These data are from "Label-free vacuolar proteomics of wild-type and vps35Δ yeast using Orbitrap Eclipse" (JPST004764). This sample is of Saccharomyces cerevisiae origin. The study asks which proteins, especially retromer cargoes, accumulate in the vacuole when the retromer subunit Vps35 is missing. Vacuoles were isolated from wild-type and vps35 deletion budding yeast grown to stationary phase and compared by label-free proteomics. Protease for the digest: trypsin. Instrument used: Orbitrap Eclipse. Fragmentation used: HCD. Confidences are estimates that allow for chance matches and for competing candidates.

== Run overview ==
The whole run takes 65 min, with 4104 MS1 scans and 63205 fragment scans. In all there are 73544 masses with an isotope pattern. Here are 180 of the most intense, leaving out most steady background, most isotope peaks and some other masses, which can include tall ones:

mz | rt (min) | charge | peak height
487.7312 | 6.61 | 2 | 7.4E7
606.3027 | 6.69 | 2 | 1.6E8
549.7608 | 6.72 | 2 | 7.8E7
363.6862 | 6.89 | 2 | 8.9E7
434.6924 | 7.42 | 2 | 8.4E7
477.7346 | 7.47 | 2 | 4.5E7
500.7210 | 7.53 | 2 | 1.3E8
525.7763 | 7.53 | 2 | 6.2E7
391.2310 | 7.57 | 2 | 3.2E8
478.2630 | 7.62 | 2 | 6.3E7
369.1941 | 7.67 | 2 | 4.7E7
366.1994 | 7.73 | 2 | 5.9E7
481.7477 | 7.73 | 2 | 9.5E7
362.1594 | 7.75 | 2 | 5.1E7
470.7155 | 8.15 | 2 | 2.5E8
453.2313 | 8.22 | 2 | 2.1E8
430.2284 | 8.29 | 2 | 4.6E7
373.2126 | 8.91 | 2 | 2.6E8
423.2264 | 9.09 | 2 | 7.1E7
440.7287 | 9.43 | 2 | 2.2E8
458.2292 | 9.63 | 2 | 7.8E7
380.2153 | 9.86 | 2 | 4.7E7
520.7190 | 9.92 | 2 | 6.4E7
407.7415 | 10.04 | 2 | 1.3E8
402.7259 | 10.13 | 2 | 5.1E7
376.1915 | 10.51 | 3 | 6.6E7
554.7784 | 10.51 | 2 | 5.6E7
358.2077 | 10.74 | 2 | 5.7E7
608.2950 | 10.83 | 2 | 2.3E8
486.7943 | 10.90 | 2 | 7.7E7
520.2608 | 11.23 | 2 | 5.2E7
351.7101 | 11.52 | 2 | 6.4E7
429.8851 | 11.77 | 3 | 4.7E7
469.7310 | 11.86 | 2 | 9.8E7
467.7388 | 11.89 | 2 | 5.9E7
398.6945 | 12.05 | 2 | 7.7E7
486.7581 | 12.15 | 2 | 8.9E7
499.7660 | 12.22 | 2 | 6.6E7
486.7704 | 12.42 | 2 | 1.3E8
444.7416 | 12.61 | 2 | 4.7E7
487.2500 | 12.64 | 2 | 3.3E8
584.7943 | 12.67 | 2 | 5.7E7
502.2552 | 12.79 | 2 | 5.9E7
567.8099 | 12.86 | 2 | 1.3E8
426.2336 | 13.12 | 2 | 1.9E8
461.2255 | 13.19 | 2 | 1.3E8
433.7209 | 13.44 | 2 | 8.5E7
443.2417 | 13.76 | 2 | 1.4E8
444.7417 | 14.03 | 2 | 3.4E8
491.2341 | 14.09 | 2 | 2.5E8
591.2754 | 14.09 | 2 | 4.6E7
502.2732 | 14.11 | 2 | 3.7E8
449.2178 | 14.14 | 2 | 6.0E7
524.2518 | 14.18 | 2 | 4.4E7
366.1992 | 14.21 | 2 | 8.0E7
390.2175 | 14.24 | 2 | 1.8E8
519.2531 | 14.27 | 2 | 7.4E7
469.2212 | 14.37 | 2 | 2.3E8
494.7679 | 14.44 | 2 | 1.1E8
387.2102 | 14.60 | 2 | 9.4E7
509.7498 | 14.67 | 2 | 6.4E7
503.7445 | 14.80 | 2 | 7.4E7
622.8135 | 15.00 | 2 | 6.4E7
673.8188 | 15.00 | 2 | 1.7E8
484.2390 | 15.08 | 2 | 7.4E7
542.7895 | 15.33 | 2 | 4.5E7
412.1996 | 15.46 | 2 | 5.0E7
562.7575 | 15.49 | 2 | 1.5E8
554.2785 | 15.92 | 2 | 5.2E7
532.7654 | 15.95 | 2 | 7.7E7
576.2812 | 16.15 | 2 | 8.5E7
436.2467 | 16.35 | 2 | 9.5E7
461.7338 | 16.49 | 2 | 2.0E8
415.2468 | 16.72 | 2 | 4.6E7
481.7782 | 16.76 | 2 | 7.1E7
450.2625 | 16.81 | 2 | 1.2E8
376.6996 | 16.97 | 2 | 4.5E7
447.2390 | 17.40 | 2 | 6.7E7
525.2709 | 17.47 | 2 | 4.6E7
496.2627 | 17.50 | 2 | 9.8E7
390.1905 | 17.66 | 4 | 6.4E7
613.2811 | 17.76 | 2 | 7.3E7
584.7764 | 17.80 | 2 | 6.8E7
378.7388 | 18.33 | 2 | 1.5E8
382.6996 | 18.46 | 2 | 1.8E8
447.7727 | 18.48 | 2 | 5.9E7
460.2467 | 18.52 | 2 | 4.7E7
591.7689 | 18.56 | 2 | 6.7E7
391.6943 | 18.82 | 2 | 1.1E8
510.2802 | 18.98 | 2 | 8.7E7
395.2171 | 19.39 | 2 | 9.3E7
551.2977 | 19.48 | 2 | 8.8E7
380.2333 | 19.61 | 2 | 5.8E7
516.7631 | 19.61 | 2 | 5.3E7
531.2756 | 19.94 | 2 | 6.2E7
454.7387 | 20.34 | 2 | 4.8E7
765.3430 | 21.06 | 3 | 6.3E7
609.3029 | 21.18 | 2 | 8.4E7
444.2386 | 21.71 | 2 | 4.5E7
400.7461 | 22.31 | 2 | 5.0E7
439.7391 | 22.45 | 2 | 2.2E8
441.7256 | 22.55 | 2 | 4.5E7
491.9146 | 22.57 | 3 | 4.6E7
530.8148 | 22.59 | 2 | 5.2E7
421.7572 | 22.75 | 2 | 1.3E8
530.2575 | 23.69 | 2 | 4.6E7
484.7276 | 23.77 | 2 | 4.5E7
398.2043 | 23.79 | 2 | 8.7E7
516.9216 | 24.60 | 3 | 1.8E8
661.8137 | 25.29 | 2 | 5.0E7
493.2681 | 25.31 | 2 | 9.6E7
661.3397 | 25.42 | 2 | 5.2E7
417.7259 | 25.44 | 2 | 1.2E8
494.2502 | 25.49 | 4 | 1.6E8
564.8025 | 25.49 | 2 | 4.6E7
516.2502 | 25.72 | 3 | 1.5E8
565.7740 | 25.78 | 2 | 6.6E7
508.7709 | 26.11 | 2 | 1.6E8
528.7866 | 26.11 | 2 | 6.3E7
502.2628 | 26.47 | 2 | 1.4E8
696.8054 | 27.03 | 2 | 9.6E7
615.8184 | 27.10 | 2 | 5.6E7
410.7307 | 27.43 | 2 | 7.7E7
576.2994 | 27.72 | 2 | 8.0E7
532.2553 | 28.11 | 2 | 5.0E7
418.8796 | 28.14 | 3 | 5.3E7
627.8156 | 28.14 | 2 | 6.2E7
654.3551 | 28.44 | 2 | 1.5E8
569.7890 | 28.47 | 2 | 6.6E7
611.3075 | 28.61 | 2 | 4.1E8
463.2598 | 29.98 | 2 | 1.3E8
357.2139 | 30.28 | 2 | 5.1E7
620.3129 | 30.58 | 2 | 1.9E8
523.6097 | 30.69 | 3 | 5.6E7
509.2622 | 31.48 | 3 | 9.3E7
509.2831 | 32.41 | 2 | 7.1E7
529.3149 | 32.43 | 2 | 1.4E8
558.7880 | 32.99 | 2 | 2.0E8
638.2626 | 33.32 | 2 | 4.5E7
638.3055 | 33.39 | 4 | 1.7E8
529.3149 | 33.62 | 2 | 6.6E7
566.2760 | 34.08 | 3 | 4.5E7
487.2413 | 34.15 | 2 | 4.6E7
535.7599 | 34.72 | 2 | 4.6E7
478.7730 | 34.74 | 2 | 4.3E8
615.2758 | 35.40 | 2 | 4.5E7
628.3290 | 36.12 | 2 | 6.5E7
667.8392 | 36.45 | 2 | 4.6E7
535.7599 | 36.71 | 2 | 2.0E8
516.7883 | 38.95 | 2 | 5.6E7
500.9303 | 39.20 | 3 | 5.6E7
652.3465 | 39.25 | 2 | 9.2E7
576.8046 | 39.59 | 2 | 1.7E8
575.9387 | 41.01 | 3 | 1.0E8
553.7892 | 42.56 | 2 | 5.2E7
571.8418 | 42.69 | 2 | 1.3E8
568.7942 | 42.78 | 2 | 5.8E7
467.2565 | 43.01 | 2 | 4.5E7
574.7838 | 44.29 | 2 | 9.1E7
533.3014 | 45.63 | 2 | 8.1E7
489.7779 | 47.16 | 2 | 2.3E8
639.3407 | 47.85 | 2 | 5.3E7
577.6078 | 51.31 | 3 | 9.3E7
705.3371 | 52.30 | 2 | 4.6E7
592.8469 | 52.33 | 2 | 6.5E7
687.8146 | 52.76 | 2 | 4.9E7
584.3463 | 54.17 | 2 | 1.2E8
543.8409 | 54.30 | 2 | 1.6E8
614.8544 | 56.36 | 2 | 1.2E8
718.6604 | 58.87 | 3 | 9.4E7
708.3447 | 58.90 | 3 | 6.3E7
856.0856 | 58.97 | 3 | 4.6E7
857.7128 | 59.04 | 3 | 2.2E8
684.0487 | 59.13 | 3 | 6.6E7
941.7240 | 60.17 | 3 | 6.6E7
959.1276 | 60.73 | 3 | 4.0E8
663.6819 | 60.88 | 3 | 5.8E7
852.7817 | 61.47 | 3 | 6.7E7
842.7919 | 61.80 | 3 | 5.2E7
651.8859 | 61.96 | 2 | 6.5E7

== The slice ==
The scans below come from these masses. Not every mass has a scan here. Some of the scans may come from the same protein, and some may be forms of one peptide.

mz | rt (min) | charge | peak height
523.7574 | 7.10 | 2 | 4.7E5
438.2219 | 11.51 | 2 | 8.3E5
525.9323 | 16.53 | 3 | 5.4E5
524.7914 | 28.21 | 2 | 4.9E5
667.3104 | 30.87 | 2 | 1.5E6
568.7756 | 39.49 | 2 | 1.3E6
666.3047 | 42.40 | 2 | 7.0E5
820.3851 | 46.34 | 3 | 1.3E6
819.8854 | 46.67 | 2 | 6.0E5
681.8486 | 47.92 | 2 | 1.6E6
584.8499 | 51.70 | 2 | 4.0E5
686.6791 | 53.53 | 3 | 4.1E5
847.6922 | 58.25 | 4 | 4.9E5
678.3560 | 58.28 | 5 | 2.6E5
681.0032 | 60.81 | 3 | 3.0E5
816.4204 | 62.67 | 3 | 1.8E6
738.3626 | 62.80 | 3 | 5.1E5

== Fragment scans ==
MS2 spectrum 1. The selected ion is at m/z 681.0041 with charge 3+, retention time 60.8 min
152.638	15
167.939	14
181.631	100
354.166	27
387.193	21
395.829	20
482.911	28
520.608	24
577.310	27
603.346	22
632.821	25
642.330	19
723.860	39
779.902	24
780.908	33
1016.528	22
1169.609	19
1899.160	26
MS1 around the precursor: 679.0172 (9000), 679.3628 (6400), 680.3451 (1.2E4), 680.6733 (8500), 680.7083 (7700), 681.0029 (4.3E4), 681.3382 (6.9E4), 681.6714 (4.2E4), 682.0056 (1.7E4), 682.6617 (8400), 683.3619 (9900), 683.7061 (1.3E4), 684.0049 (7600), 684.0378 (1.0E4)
Fragment annotation: 603.346 y5, 577.310 y9++, 779.902 y12++ +LYE, 354.166 b3 +(-17.03)-QEL, 632.821 y10-H2O++
Match: (-17.03)-QELELYEHYLHIISDR
Estimated confidence: strong, 90%

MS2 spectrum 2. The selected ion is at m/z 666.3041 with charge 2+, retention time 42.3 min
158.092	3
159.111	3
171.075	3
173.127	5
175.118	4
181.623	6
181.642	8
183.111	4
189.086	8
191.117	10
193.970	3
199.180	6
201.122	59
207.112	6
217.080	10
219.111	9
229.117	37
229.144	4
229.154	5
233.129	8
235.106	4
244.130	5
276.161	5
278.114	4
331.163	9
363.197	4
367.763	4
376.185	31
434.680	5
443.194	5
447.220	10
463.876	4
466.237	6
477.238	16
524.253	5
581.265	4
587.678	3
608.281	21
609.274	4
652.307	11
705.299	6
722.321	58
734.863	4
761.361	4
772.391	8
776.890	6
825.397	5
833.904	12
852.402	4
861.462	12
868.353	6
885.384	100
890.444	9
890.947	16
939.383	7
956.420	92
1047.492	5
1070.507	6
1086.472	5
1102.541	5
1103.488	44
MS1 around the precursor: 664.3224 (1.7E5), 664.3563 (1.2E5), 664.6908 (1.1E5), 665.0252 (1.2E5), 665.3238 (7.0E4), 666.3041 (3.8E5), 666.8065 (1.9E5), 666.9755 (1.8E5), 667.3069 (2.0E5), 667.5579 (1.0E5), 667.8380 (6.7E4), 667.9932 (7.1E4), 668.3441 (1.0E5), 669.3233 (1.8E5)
Fragment annotation: 175.118 y1 +R, 363.197 y3 +ST, 477.238 y4 +N, 608.281 y5 +M, 722.321 y6 +N, 885.384 y7 +Y, 443.194 y7++, 956.420 y8 +A, 1103.488 y9 +F, 229.117 b2 +DL, 376.185 b3 +F, 447.220 b4 +A, 158.092 y1-NH3, 705.299 y6-NH3, 868.353 y7-NH3, 434.680 y7-NH3++, 201.122 a2, 171.075 int(ST-H2O), 189.086 int(ST), 191.117 int(FA-CO), 207.112 int(AY-CO), 219.111 int(FA), 235.106 int(AY), 278.114 int(YN)
Match: DLFAYNMNSTR
Estimated confidence: very strong, 99%

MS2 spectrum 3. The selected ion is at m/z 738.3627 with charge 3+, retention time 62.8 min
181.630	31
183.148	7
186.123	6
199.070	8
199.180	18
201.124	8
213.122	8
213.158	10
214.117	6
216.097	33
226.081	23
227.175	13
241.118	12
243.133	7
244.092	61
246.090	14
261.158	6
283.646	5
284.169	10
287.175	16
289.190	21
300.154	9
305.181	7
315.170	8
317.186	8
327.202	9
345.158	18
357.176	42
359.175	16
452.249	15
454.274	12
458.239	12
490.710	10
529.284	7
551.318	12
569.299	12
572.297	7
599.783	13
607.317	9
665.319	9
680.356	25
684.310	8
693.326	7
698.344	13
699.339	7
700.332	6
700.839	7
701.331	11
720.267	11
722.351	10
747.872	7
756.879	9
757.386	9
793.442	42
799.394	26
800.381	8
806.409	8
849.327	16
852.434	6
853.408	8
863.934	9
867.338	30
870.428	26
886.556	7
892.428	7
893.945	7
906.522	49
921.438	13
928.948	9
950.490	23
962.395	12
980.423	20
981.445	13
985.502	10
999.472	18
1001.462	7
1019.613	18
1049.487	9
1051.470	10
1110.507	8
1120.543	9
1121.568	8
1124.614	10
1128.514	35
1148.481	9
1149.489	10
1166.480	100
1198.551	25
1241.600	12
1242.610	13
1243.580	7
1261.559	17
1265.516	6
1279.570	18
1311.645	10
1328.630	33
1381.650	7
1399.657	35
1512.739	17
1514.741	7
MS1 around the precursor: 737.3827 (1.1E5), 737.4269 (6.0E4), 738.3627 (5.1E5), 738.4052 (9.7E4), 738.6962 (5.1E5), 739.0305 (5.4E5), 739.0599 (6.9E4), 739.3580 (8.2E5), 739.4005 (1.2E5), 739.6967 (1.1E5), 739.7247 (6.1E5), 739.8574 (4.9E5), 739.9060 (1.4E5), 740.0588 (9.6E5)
Fragment annotation: 284.169 y2 +HK, 454.274 y4 +GL, 569.299 y5 +D, 698.344 y6 +E, 799.394 y7 +T, 870.428 y8 +A, 999.472 y9 +E, 1128.514 y10 +E, 1241.600 y11 +L, 1328.630 y12 +S, 1399.657 y13 +A, 700.332 y13++, 1512.739 y14 +L, 756.879 y14++, 806.409 y15++ +V, 928.948 y17++ +MN, 985.502 y18++ +I, 244.092 b2 +NE, 357.176 b3 +I, 701.331 b6 +MNV, 852.434 y8-H2O, 853.408 y8-NH3, 981.445 y9-H2O, 1110.507 y10-H2O, 1381.650 y13-H2O, 747.872 y14-H2O++, 226.081 b2-H2O, 684.310 b6-NH3, 216.097 a2, 327.202 int(NVL), 345.158 int(MNV), 359.175 int(IMN), 458.239 int(IMNV), 700.839 y13++ M+1, 757.386 y14++ M+1, 1242.610 y11 M+1
Match: NEIMNVLASLEEATEDGLHK
Estimated confidence: very strong, 99%

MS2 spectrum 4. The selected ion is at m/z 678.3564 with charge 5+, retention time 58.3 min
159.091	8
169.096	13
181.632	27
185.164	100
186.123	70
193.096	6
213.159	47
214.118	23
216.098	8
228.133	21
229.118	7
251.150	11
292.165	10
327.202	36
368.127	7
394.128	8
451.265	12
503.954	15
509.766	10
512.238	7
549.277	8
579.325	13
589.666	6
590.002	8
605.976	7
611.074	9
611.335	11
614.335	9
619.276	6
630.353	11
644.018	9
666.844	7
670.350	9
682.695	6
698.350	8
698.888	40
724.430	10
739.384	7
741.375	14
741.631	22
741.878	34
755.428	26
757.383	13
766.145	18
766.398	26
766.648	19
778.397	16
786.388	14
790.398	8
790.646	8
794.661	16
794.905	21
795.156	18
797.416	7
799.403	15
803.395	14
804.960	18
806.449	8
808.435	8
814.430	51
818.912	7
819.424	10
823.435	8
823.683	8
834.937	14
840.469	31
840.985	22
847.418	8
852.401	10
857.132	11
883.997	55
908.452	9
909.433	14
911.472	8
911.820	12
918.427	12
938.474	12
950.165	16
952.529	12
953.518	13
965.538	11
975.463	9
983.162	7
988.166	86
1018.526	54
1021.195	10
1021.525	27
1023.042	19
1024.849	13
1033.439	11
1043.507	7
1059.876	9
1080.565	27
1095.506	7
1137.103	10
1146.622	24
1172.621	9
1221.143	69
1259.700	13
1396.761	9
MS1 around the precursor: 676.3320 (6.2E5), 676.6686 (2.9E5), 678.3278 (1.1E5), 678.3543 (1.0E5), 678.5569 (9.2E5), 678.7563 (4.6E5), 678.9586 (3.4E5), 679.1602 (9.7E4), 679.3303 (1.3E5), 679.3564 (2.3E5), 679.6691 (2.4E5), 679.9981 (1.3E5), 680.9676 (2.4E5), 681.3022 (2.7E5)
Fragment annotation: 451.265 y3 +LYR, 579.325 y4 +Q, 806.449 y6 +NL, 1018.526 y8 +PD, 509.766 y8++, 1146.622 y9 +K, 1259.700 y10 +I, 630.353 y10++, 1396.761 y11 +H, 698.888 y11++, 755.428 y12++ +I, 503.954 y12+++, 804.960 y13++ +V, 840.469 y14++ +A, 883.997 y15++ +S, 589.666 y15+++, 965.538 y16++ +Y, 644.018 y16+++, 1023.042 y17++ +D, 1080.565 y18++ +D, 1137.103 y19++ +L, 1172.621 y20++ +A, 1221.143 y21++ +P, 814.430 y21+++, 857.132 y22+++ +K, 911.472 y23+++ +Y, 988.166 y25+++ +DD, 1021.195 y26+++ +V, 213.159 b2 +VL, 327.202 b3 +N, 549.277 b10-H2O++, 185.164 a2, 169.096 int(PA), 186.123 int(NV-CO), 214.118 int(NV), 228.133 int(LN), 229.118 int(LD), 251.150 int(IH), 292.165 int(YK), 590.002 y15+++ M+1, 1021.525 y26+++ M+1
Match: VLNVDDYKPALDDYSAVIHIKPDNLQLYR
Estimated confidence: very strong, 99%

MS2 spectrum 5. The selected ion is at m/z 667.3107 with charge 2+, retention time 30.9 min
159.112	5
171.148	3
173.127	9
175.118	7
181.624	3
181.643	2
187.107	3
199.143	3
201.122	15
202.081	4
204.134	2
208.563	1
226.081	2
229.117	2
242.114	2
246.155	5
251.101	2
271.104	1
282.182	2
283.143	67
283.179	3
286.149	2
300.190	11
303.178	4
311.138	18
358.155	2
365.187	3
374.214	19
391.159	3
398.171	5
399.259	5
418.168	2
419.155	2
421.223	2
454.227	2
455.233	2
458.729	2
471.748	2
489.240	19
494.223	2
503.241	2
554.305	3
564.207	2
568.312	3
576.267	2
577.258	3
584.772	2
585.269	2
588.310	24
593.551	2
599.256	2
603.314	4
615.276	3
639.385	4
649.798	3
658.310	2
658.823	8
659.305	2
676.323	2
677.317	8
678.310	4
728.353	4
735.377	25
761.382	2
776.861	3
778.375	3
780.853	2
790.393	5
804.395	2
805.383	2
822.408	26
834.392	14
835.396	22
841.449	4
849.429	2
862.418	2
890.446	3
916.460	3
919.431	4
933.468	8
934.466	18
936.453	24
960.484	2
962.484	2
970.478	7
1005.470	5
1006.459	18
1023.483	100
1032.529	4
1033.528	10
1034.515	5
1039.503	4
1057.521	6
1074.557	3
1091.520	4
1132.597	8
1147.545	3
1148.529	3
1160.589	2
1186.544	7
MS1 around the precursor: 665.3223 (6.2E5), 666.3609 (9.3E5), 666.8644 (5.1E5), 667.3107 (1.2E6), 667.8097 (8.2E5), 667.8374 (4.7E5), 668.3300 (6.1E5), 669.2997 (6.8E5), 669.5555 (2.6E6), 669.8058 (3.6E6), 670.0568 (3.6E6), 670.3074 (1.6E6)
Fragment annotation: 175.118 y1 +R, 303.178 y2 +Q, 374.214 y3 +A, 489.240 y4 +D, 588.310 y5 +V, 735.377 y6 +F, 822.408 y7 +S, 936.453 y8 +N, 1023.483 y9 +S, 1186.544 y10 +Y, 311.138 b2 +FY, 398.171 b3 +S, 286.149 y2-NH3, 804.395 y7-H2O, 805.383 y7-NH3, 919.431 y8-NH3, 1005.470 y9-H2O, 1006.459 y9-NH3, 503.241 y9-H2O++, 584.772 y10-H2O++, 585.269 y10-NH3++, 283.143 a2, 658.310 p-H2O++, 202.081 int(SN), 251.101 int(YS)
Match: FYSNSFVDAQR
Estimated confidence: very strong, 99%

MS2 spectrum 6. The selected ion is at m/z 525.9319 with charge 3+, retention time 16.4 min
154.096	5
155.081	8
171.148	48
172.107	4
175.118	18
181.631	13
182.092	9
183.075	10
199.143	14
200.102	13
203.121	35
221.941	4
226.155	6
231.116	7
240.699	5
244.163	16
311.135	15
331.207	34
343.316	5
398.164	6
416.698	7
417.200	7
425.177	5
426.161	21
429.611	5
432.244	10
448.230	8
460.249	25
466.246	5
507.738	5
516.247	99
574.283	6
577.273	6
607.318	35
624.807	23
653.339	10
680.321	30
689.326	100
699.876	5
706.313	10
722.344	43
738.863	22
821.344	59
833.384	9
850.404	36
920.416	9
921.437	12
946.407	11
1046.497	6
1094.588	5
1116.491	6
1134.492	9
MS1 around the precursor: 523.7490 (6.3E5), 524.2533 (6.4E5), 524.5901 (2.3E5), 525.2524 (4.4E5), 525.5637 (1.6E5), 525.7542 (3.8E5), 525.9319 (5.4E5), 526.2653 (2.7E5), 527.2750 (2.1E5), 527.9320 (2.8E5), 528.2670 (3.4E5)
Fragment annotation: 244.163 y2 +PK, 432.244 y4 +TS, 466.246 y8++, 1046.497 y9 +D, 574.283 y10++ +T, 624.807 y11++ +T, 689.326 y12++ +E, 738.863 y13++ +V, 199.143 b2 +VV, 226.155 y2-H2O, 680.321 y12-H2O++, 171.148 a2
Match: VVETTDLDRDTSPK
Estimated confidence: very strong, 99%
Likely co-fragmented peptide: MVDEEAMAR, charge 2, m/z 526.23; its peaks: 175.118 y1, 231.116 b2, 448.230 y4, 577.273 y5, 706.313 y6, 821.344 y7, 920.416 y8

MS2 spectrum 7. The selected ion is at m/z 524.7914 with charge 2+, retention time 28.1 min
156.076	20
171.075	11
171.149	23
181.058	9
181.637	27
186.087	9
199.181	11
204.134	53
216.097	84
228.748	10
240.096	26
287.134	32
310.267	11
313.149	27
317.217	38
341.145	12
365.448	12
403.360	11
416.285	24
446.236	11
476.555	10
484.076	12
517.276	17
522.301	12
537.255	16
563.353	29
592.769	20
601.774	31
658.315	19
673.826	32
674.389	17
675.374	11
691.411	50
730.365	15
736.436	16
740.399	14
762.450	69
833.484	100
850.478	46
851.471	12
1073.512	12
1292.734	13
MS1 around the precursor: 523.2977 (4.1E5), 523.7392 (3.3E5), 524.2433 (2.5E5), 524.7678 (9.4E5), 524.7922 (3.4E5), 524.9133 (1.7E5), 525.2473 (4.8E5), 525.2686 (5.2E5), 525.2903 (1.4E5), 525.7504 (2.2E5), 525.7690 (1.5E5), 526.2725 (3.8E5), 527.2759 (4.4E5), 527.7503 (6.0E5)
Fragment annotation: 204.134 y2 +GK, 317.217 y3 +I, 416.285 y4 +V, 563.353 y5 +F, 691.411 y6 +Q, 762.450 y7 +A, 833.484 y8 +A, 216.097 b2 +TN, 287.134 b3 +A, 674.389 y6-NH3, 341.145 b4-NH3, 186.087 int(NA), 446.236 int(AQFV)
Match: TNAAQFVIGK
Estimated confidence: very strong, 99%

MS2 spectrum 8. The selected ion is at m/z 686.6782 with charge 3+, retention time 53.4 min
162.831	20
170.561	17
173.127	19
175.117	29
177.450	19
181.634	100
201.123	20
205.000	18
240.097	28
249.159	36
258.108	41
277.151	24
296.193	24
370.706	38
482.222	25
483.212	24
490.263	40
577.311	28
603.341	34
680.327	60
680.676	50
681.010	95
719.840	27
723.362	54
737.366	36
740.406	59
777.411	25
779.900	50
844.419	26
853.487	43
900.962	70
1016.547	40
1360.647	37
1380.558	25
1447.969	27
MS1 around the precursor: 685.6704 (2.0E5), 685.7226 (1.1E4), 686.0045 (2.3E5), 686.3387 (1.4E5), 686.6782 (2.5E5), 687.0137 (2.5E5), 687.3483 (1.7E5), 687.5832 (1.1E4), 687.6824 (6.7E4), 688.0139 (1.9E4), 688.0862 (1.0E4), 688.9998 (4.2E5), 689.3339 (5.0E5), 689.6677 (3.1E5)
Against scan 1, the neutral mass is about 17.02 Da heavier. The peaks in common include that scan's y5, y9++ and y12++.
Fragment annotation: 175.117 y1 +R, 490.263 y4 +ISD, 603.341 y5 +I, 740.406 y6 +H, 370.706 y6++, 853.487 y7 +L, 1016.547 y8 +Y, 577.311 y9++ +H, 723.362 y11++ +YE, 779.900 y12++ +L, 844.419 y13++ +E, 900.962 y14++ +L, 258.108 b2 +QE, 240.097 b2-H2O, 482.222 b4-H2O, 483.212 b4-NH3, 719.840 b11-NH3++, 680.676 p-H2O+++, 681.010 p-NH3+++, 173.127 int(IS-CO), 201.123 int(IS)
Match: QELELYEHYLHIISDR
Estimated confidence: very strong, 99%

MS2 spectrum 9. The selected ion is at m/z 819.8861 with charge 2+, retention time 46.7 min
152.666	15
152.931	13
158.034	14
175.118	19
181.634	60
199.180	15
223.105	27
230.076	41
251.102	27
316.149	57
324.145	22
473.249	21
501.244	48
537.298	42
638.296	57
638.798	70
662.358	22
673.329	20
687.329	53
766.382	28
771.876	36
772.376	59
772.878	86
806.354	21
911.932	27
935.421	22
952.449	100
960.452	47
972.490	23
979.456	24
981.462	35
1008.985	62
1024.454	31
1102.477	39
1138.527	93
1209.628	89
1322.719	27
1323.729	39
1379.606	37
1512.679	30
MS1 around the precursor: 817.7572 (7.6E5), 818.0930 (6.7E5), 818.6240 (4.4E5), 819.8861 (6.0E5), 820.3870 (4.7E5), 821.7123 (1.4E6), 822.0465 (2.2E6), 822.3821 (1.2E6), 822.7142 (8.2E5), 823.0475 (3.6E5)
Fragment annotation: 537.298 y4, 766.382 y6 +ND, 952.449 y7 +W, 1138.527 y8 +W, 638.296 y9++ +H, 251.102 b2 +SY, 501.244 b4 +IH, 687.329 b5 +W, 1102.477 b8 +WND, 1379.606 b10 +YN, 935.421 y7-NH3, 223.105 a2, 473.249 a4, 638.798 y9++ M+1
Match: SYIHWWNDYNIK
Estimated confidence: very strong, 99%

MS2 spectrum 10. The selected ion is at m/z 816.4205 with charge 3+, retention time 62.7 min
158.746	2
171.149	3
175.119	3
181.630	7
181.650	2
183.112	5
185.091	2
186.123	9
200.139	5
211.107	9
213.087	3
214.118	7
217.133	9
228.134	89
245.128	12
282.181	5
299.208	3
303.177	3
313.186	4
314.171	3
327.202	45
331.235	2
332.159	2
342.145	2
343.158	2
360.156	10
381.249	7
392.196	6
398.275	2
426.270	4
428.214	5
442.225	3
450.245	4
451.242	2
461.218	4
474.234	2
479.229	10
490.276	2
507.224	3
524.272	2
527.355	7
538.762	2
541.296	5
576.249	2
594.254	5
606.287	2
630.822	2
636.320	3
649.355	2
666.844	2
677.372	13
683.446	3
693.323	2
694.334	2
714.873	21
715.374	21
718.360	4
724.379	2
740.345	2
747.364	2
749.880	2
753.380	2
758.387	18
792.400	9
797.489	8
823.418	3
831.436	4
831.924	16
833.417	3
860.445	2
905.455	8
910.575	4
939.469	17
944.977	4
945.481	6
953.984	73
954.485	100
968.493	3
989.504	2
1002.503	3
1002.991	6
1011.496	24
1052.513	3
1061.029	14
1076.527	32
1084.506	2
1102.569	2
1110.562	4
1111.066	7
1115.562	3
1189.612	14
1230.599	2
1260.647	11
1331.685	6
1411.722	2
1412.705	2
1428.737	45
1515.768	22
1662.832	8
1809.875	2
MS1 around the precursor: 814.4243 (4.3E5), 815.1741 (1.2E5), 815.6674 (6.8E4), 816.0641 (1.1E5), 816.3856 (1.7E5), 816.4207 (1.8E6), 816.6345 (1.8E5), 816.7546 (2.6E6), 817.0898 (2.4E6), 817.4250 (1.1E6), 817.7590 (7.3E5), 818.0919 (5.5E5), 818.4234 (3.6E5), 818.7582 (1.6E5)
Fragment annotation: 175.119 y1 +R, 303.177 y2 +Q, 450.245 y3 +F, 677.372 y5 +NL, 792.400 y6 +D, 939.469 y7 +F, 1076.527 y8 +H, 538.762 y8++, 1189.612 y9 +L, 1260.647 y10 +A, 630.822 y10++, 1331.685 y11 +A, 1428.737 y12 +P, 714.873 y12++, 1515.768 y13 +S, 758.387 y13++, 1662.832 y14 +F, 831.924 y14++, 905.455 y15++ +F, 953.984 y16++ +P, 1011.496 y17++ +D, 1061.029 y18++ +V, 1110.562 y19++ +V, 228.134 b2 +IN, 327.202 b3 +V, 426.270 b4 +V, 541.296 b5 +D, 1411.722 y12-NH3, 749.880 y13-NH3++, 944.977 y16-H2O++, 1002.991 y17-NH3++, 1052.513 y18-NH3++, 211.107 b2-NH3, 524.272 b5-NH3, 200.139 a2, 299.208 a3, 398.275 a4, 185.091 int(SP), 186.123 int(NV-CO), 213.087 int(DP), 214.118 int(NV), 217.133 int(PF-CO), 245.128 int(PF), 313.186 int(NVV), 314.171 int(VVD), 332.159 int(FSP), 343.158 int(DNL), 360.156 int(DPF), 392.196 int(PFF), 428.214 int(NVVD), 479.229 int(PFFS), 490.276 int(PAALH), 507.224 int(DPFF), 715.374 y12++ M+1, 945.481 y16-H2O++ M+1, 954.485 y16++ M+1, 1111.066 y19++ M+1
Match: INVVDPFFSPAALHFDNLFQR
Estimated confidence: very strong, 99%

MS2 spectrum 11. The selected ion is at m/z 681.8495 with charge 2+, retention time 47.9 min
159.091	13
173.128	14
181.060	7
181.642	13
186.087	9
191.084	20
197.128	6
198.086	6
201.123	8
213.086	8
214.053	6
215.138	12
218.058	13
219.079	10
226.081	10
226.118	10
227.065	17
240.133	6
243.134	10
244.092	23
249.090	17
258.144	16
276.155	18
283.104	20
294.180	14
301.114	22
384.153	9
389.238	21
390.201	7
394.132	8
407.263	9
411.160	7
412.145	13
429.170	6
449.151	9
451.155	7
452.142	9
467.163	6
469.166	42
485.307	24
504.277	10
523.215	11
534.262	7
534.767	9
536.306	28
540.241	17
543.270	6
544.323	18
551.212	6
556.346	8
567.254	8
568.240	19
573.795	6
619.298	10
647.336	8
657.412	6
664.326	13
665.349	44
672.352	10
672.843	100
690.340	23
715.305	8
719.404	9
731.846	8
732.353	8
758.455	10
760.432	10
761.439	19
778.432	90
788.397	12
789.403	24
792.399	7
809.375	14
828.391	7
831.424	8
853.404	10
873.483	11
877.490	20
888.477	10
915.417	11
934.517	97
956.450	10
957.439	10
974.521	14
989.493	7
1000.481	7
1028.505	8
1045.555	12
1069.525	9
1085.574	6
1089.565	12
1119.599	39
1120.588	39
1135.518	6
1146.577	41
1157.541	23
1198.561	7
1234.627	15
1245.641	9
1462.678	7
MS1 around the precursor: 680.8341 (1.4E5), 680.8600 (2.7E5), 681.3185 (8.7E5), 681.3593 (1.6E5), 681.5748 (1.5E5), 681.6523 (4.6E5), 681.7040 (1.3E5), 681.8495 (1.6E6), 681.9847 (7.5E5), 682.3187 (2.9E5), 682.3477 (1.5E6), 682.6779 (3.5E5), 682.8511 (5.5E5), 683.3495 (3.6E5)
Fragment annotation: 276.155 y2 +EK, 389.238 y3 +L, 536.306 y4 +F, 665.349 y5 +E, 778.432 y6 +I, 934.517 y8 +GV, 1119.599 y10 +GQ, 1234.627 y11 +D, 244.092 b2 +QD, 301.114 b3 +G, 429.170 b4 +Q, 258.144 y2-H2O, 647.336 y5-H2O, 1045.555 y9-NH3, 226.081 b2-H2O, 227.065 b2-NH3, 283.104 b3-H2O, 411.160 b4-H2O, 412.145 b4-NH3, 469.166 b5-NH3, 567.254 b6-H2O, 568.240 b6-NH3, 809.375 b8-H2O, 956.450 b9-H2O, 1069.525 b10-H2O, 1198.561 b11-H2O, 672.843 p-H2O++, 186.087 int(GQ), 215.138 int(IE-CO), 243.134 int(IE), 390.201 int(IEF)
Match: QDGQGVIEFLEK
Estimated confidence: very strong, 99%
Likely co-fragmented peptide: SMTM(+15.99)IGC(+57.02)VGDTDTIHLFK, charge 3, m/z 681.32; its peaks: 219.079 b2, 294.180 y2, 407.263 y3, 467.163 b4, 544.323 y4, 758.455 y6, 873.483 y7, 974.521 y8, 1146.577 y10, 1245.641 y11

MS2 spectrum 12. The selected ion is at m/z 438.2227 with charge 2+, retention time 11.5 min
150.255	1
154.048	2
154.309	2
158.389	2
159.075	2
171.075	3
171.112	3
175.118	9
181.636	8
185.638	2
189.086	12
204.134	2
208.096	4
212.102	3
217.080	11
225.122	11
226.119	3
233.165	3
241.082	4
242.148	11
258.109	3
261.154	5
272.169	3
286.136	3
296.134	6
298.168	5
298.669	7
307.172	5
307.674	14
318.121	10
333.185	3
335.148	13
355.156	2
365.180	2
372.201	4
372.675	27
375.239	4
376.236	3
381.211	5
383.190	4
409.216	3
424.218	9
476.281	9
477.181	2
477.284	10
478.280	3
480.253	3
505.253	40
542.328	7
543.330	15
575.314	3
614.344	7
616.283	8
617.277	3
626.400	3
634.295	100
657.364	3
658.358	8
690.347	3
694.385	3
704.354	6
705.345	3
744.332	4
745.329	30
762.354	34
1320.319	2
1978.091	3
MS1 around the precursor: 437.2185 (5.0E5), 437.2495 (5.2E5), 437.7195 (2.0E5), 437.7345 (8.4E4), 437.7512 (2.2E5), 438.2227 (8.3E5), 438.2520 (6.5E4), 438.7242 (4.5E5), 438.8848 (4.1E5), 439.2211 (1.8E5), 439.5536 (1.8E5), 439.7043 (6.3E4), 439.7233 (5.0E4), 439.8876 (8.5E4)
Fragment annotation: 175.118 y1 +R, 335.148 y2 +C(+57.02), 505.253 y4 +GI, 634.295 y5 +E, 762.354 y6 +Q, 242.148 b2 +IQ, 318.121 y2-NH3, 616.283 y5-H2O, 745.329 y6-NH3, 372.675 y6-H2O++, 225.122 b2-NH3, 171.112 int(GI), 258.109 int(QE)
Match: IQEGIC(+57.02)R
Estimated confidence: very strong, 99%

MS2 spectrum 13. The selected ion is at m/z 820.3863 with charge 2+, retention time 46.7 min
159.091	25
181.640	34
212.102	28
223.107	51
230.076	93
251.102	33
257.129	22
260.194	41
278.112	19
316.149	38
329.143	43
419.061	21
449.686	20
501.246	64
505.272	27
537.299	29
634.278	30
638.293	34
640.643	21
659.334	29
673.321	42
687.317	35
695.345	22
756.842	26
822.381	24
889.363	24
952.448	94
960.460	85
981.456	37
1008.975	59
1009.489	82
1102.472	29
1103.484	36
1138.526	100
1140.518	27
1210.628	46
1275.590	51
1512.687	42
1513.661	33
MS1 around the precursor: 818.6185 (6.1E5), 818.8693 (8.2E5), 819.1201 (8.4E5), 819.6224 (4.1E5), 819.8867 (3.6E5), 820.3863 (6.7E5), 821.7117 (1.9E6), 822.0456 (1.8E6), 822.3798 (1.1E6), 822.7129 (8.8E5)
Fragment annotation: 260.194 y2 +IK, 537.299 y4 +YN, 952.448 y7 +WND, 1138.526 y8 +W, 1275.590 y9 +H, 638.293 y9++, 251.102 b2 +SY, 501.246 b4 +IH, 687.317 b5 +W, 1102.472 b8 +WND, 223.107 a2, 159.091 immonium W, 1103.484 b8 M+1
Match: SYIHWWNDYNIK picked at isotope +1
Estimated confidence: very strong, 99%

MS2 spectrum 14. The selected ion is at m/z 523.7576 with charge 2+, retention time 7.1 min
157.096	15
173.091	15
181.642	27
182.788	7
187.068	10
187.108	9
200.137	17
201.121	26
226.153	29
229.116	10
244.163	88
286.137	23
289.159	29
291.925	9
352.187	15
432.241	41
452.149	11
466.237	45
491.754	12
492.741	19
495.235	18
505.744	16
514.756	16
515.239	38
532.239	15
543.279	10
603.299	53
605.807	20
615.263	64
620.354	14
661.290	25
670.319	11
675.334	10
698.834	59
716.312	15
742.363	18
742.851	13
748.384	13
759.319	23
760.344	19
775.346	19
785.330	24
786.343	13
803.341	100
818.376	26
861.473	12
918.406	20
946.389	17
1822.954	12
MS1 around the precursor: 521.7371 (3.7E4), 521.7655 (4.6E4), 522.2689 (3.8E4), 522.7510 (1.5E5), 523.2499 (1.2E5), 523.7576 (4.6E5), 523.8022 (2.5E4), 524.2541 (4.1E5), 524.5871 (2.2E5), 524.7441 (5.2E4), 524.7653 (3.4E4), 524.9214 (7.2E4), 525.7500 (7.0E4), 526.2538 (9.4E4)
Compared with scan 6, the neutral mass is about 529.27 Da lighter. Shared peaks include that scan's y2, y4 and y8++.
Fragment annotation: 244.163 y2 +PK, 432.241 y4 +TS, 352.187 y6++ +RD, 466.237 y8++ +LD, 229.116 b2 +DL, 615.263 b5 +DRD, 716.312 b6 +T, 803.341 b7 +S, 226.153 y2-H2O, 785.330 b7-H2O, 201.121 a2, 775.346 a7, 514.756 p-H2O++, 515.239 p-NH3++, 286.137 int(TSP)
Match: DLDRDTSPK
Estimated confidence: very strong, 99%

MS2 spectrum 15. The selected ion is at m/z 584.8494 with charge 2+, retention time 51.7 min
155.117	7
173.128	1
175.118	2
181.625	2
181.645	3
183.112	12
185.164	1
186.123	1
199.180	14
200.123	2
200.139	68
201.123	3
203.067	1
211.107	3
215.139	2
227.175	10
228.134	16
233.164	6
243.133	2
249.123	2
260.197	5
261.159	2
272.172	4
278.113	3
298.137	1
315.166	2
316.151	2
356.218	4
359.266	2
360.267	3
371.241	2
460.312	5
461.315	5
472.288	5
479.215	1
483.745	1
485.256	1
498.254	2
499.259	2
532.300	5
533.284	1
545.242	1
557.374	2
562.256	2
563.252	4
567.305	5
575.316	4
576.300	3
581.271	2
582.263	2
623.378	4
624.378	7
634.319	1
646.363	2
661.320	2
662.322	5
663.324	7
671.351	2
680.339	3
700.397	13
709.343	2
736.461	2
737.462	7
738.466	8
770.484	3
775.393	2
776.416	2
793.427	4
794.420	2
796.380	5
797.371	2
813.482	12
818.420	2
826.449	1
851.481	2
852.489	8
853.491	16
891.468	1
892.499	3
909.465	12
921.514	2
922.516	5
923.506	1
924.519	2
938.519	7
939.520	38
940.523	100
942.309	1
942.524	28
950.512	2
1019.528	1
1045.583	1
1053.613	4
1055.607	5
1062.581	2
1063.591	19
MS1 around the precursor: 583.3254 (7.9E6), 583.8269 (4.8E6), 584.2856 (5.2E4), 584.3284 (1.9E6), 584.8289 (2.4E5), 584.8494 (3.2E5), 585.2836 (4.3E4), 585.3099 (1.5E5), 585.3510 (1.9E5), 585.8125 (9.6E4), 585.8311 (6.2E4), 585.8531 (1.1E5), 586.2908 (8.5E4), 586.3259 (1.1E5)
Fragment annotation: 175.118 y1 +R, 272.172 y2 +P, 371.241 y3 +V, 472.288 y4 +T, 700.397 y6 +DL, 813.482 y7 +I, 942.524 y8 +E, 1055.607 y9 +L, 227.175 b2 +IL, 356.218 b3 +E, 924.519 y8-H2O, 199.180 a2
Match: ILEIDLTVPR
Estimated confidence: very strong, 99%

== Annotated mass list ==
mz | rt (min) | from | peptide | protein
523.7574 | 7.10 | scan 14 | DLDRDTSPK | FIG4
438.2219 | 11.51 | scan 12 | IQEGIC(+57.02)R | FIG4
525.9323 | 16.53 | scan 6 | VVETTDLDRDTSPK | FIG4
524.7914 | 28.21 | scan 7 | TNAAQFVIGK | FIG4
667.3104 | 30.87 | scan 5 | FYSNSFVDAQR | FIG4
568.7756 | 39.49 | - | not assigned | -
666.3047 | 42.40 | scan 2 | DLFAYNMNSTR | FIG4
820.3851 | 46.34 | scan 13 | SYIHWWNDYNIK picked at isotope +1 | FIG4
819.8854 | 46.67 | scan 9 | SYIHWWNDYNIK | FIG4
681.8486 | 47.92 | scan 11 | QDGQGVIEFLEK | FIG4
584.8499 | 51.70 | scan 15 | ILEIDLTVPR | FIG4
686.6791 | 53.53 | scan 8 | QELELYEHYLHIISDR | FIG4
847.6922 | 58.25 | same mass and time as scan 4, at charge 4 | VLNVDDYKPALDDYSAVIHIKPDNLQLYR | FIG4
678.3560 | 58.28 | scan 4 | VLNVDDYKPALDDYSAVIHIKPDNLQLYR | FIG4
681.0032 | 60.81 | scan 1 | (-17.03)-QELELYEHYLHIISDR | FIG4
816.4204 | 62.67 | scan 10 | INVVDPFFSPAALHFDNLFQR | FIG4
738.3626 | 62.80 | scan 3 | NEIMNVLASLEEATEDGLHK | FIG4

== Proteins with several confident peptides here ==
- Scans 1, 2, 3, 4, 5, 6, 7, 8, 9, 10, 11, 12, 13, 14 and 15: 13 peptides of Polyphosphoinositide phosphatase (FIG4, P42837). These scans cover residues 56-65, 80-99, 346-366, 424-435, 458-464, 474-483, 558-568, 609-620, 671-681, 725-754 and 838-866 of its 879 residues.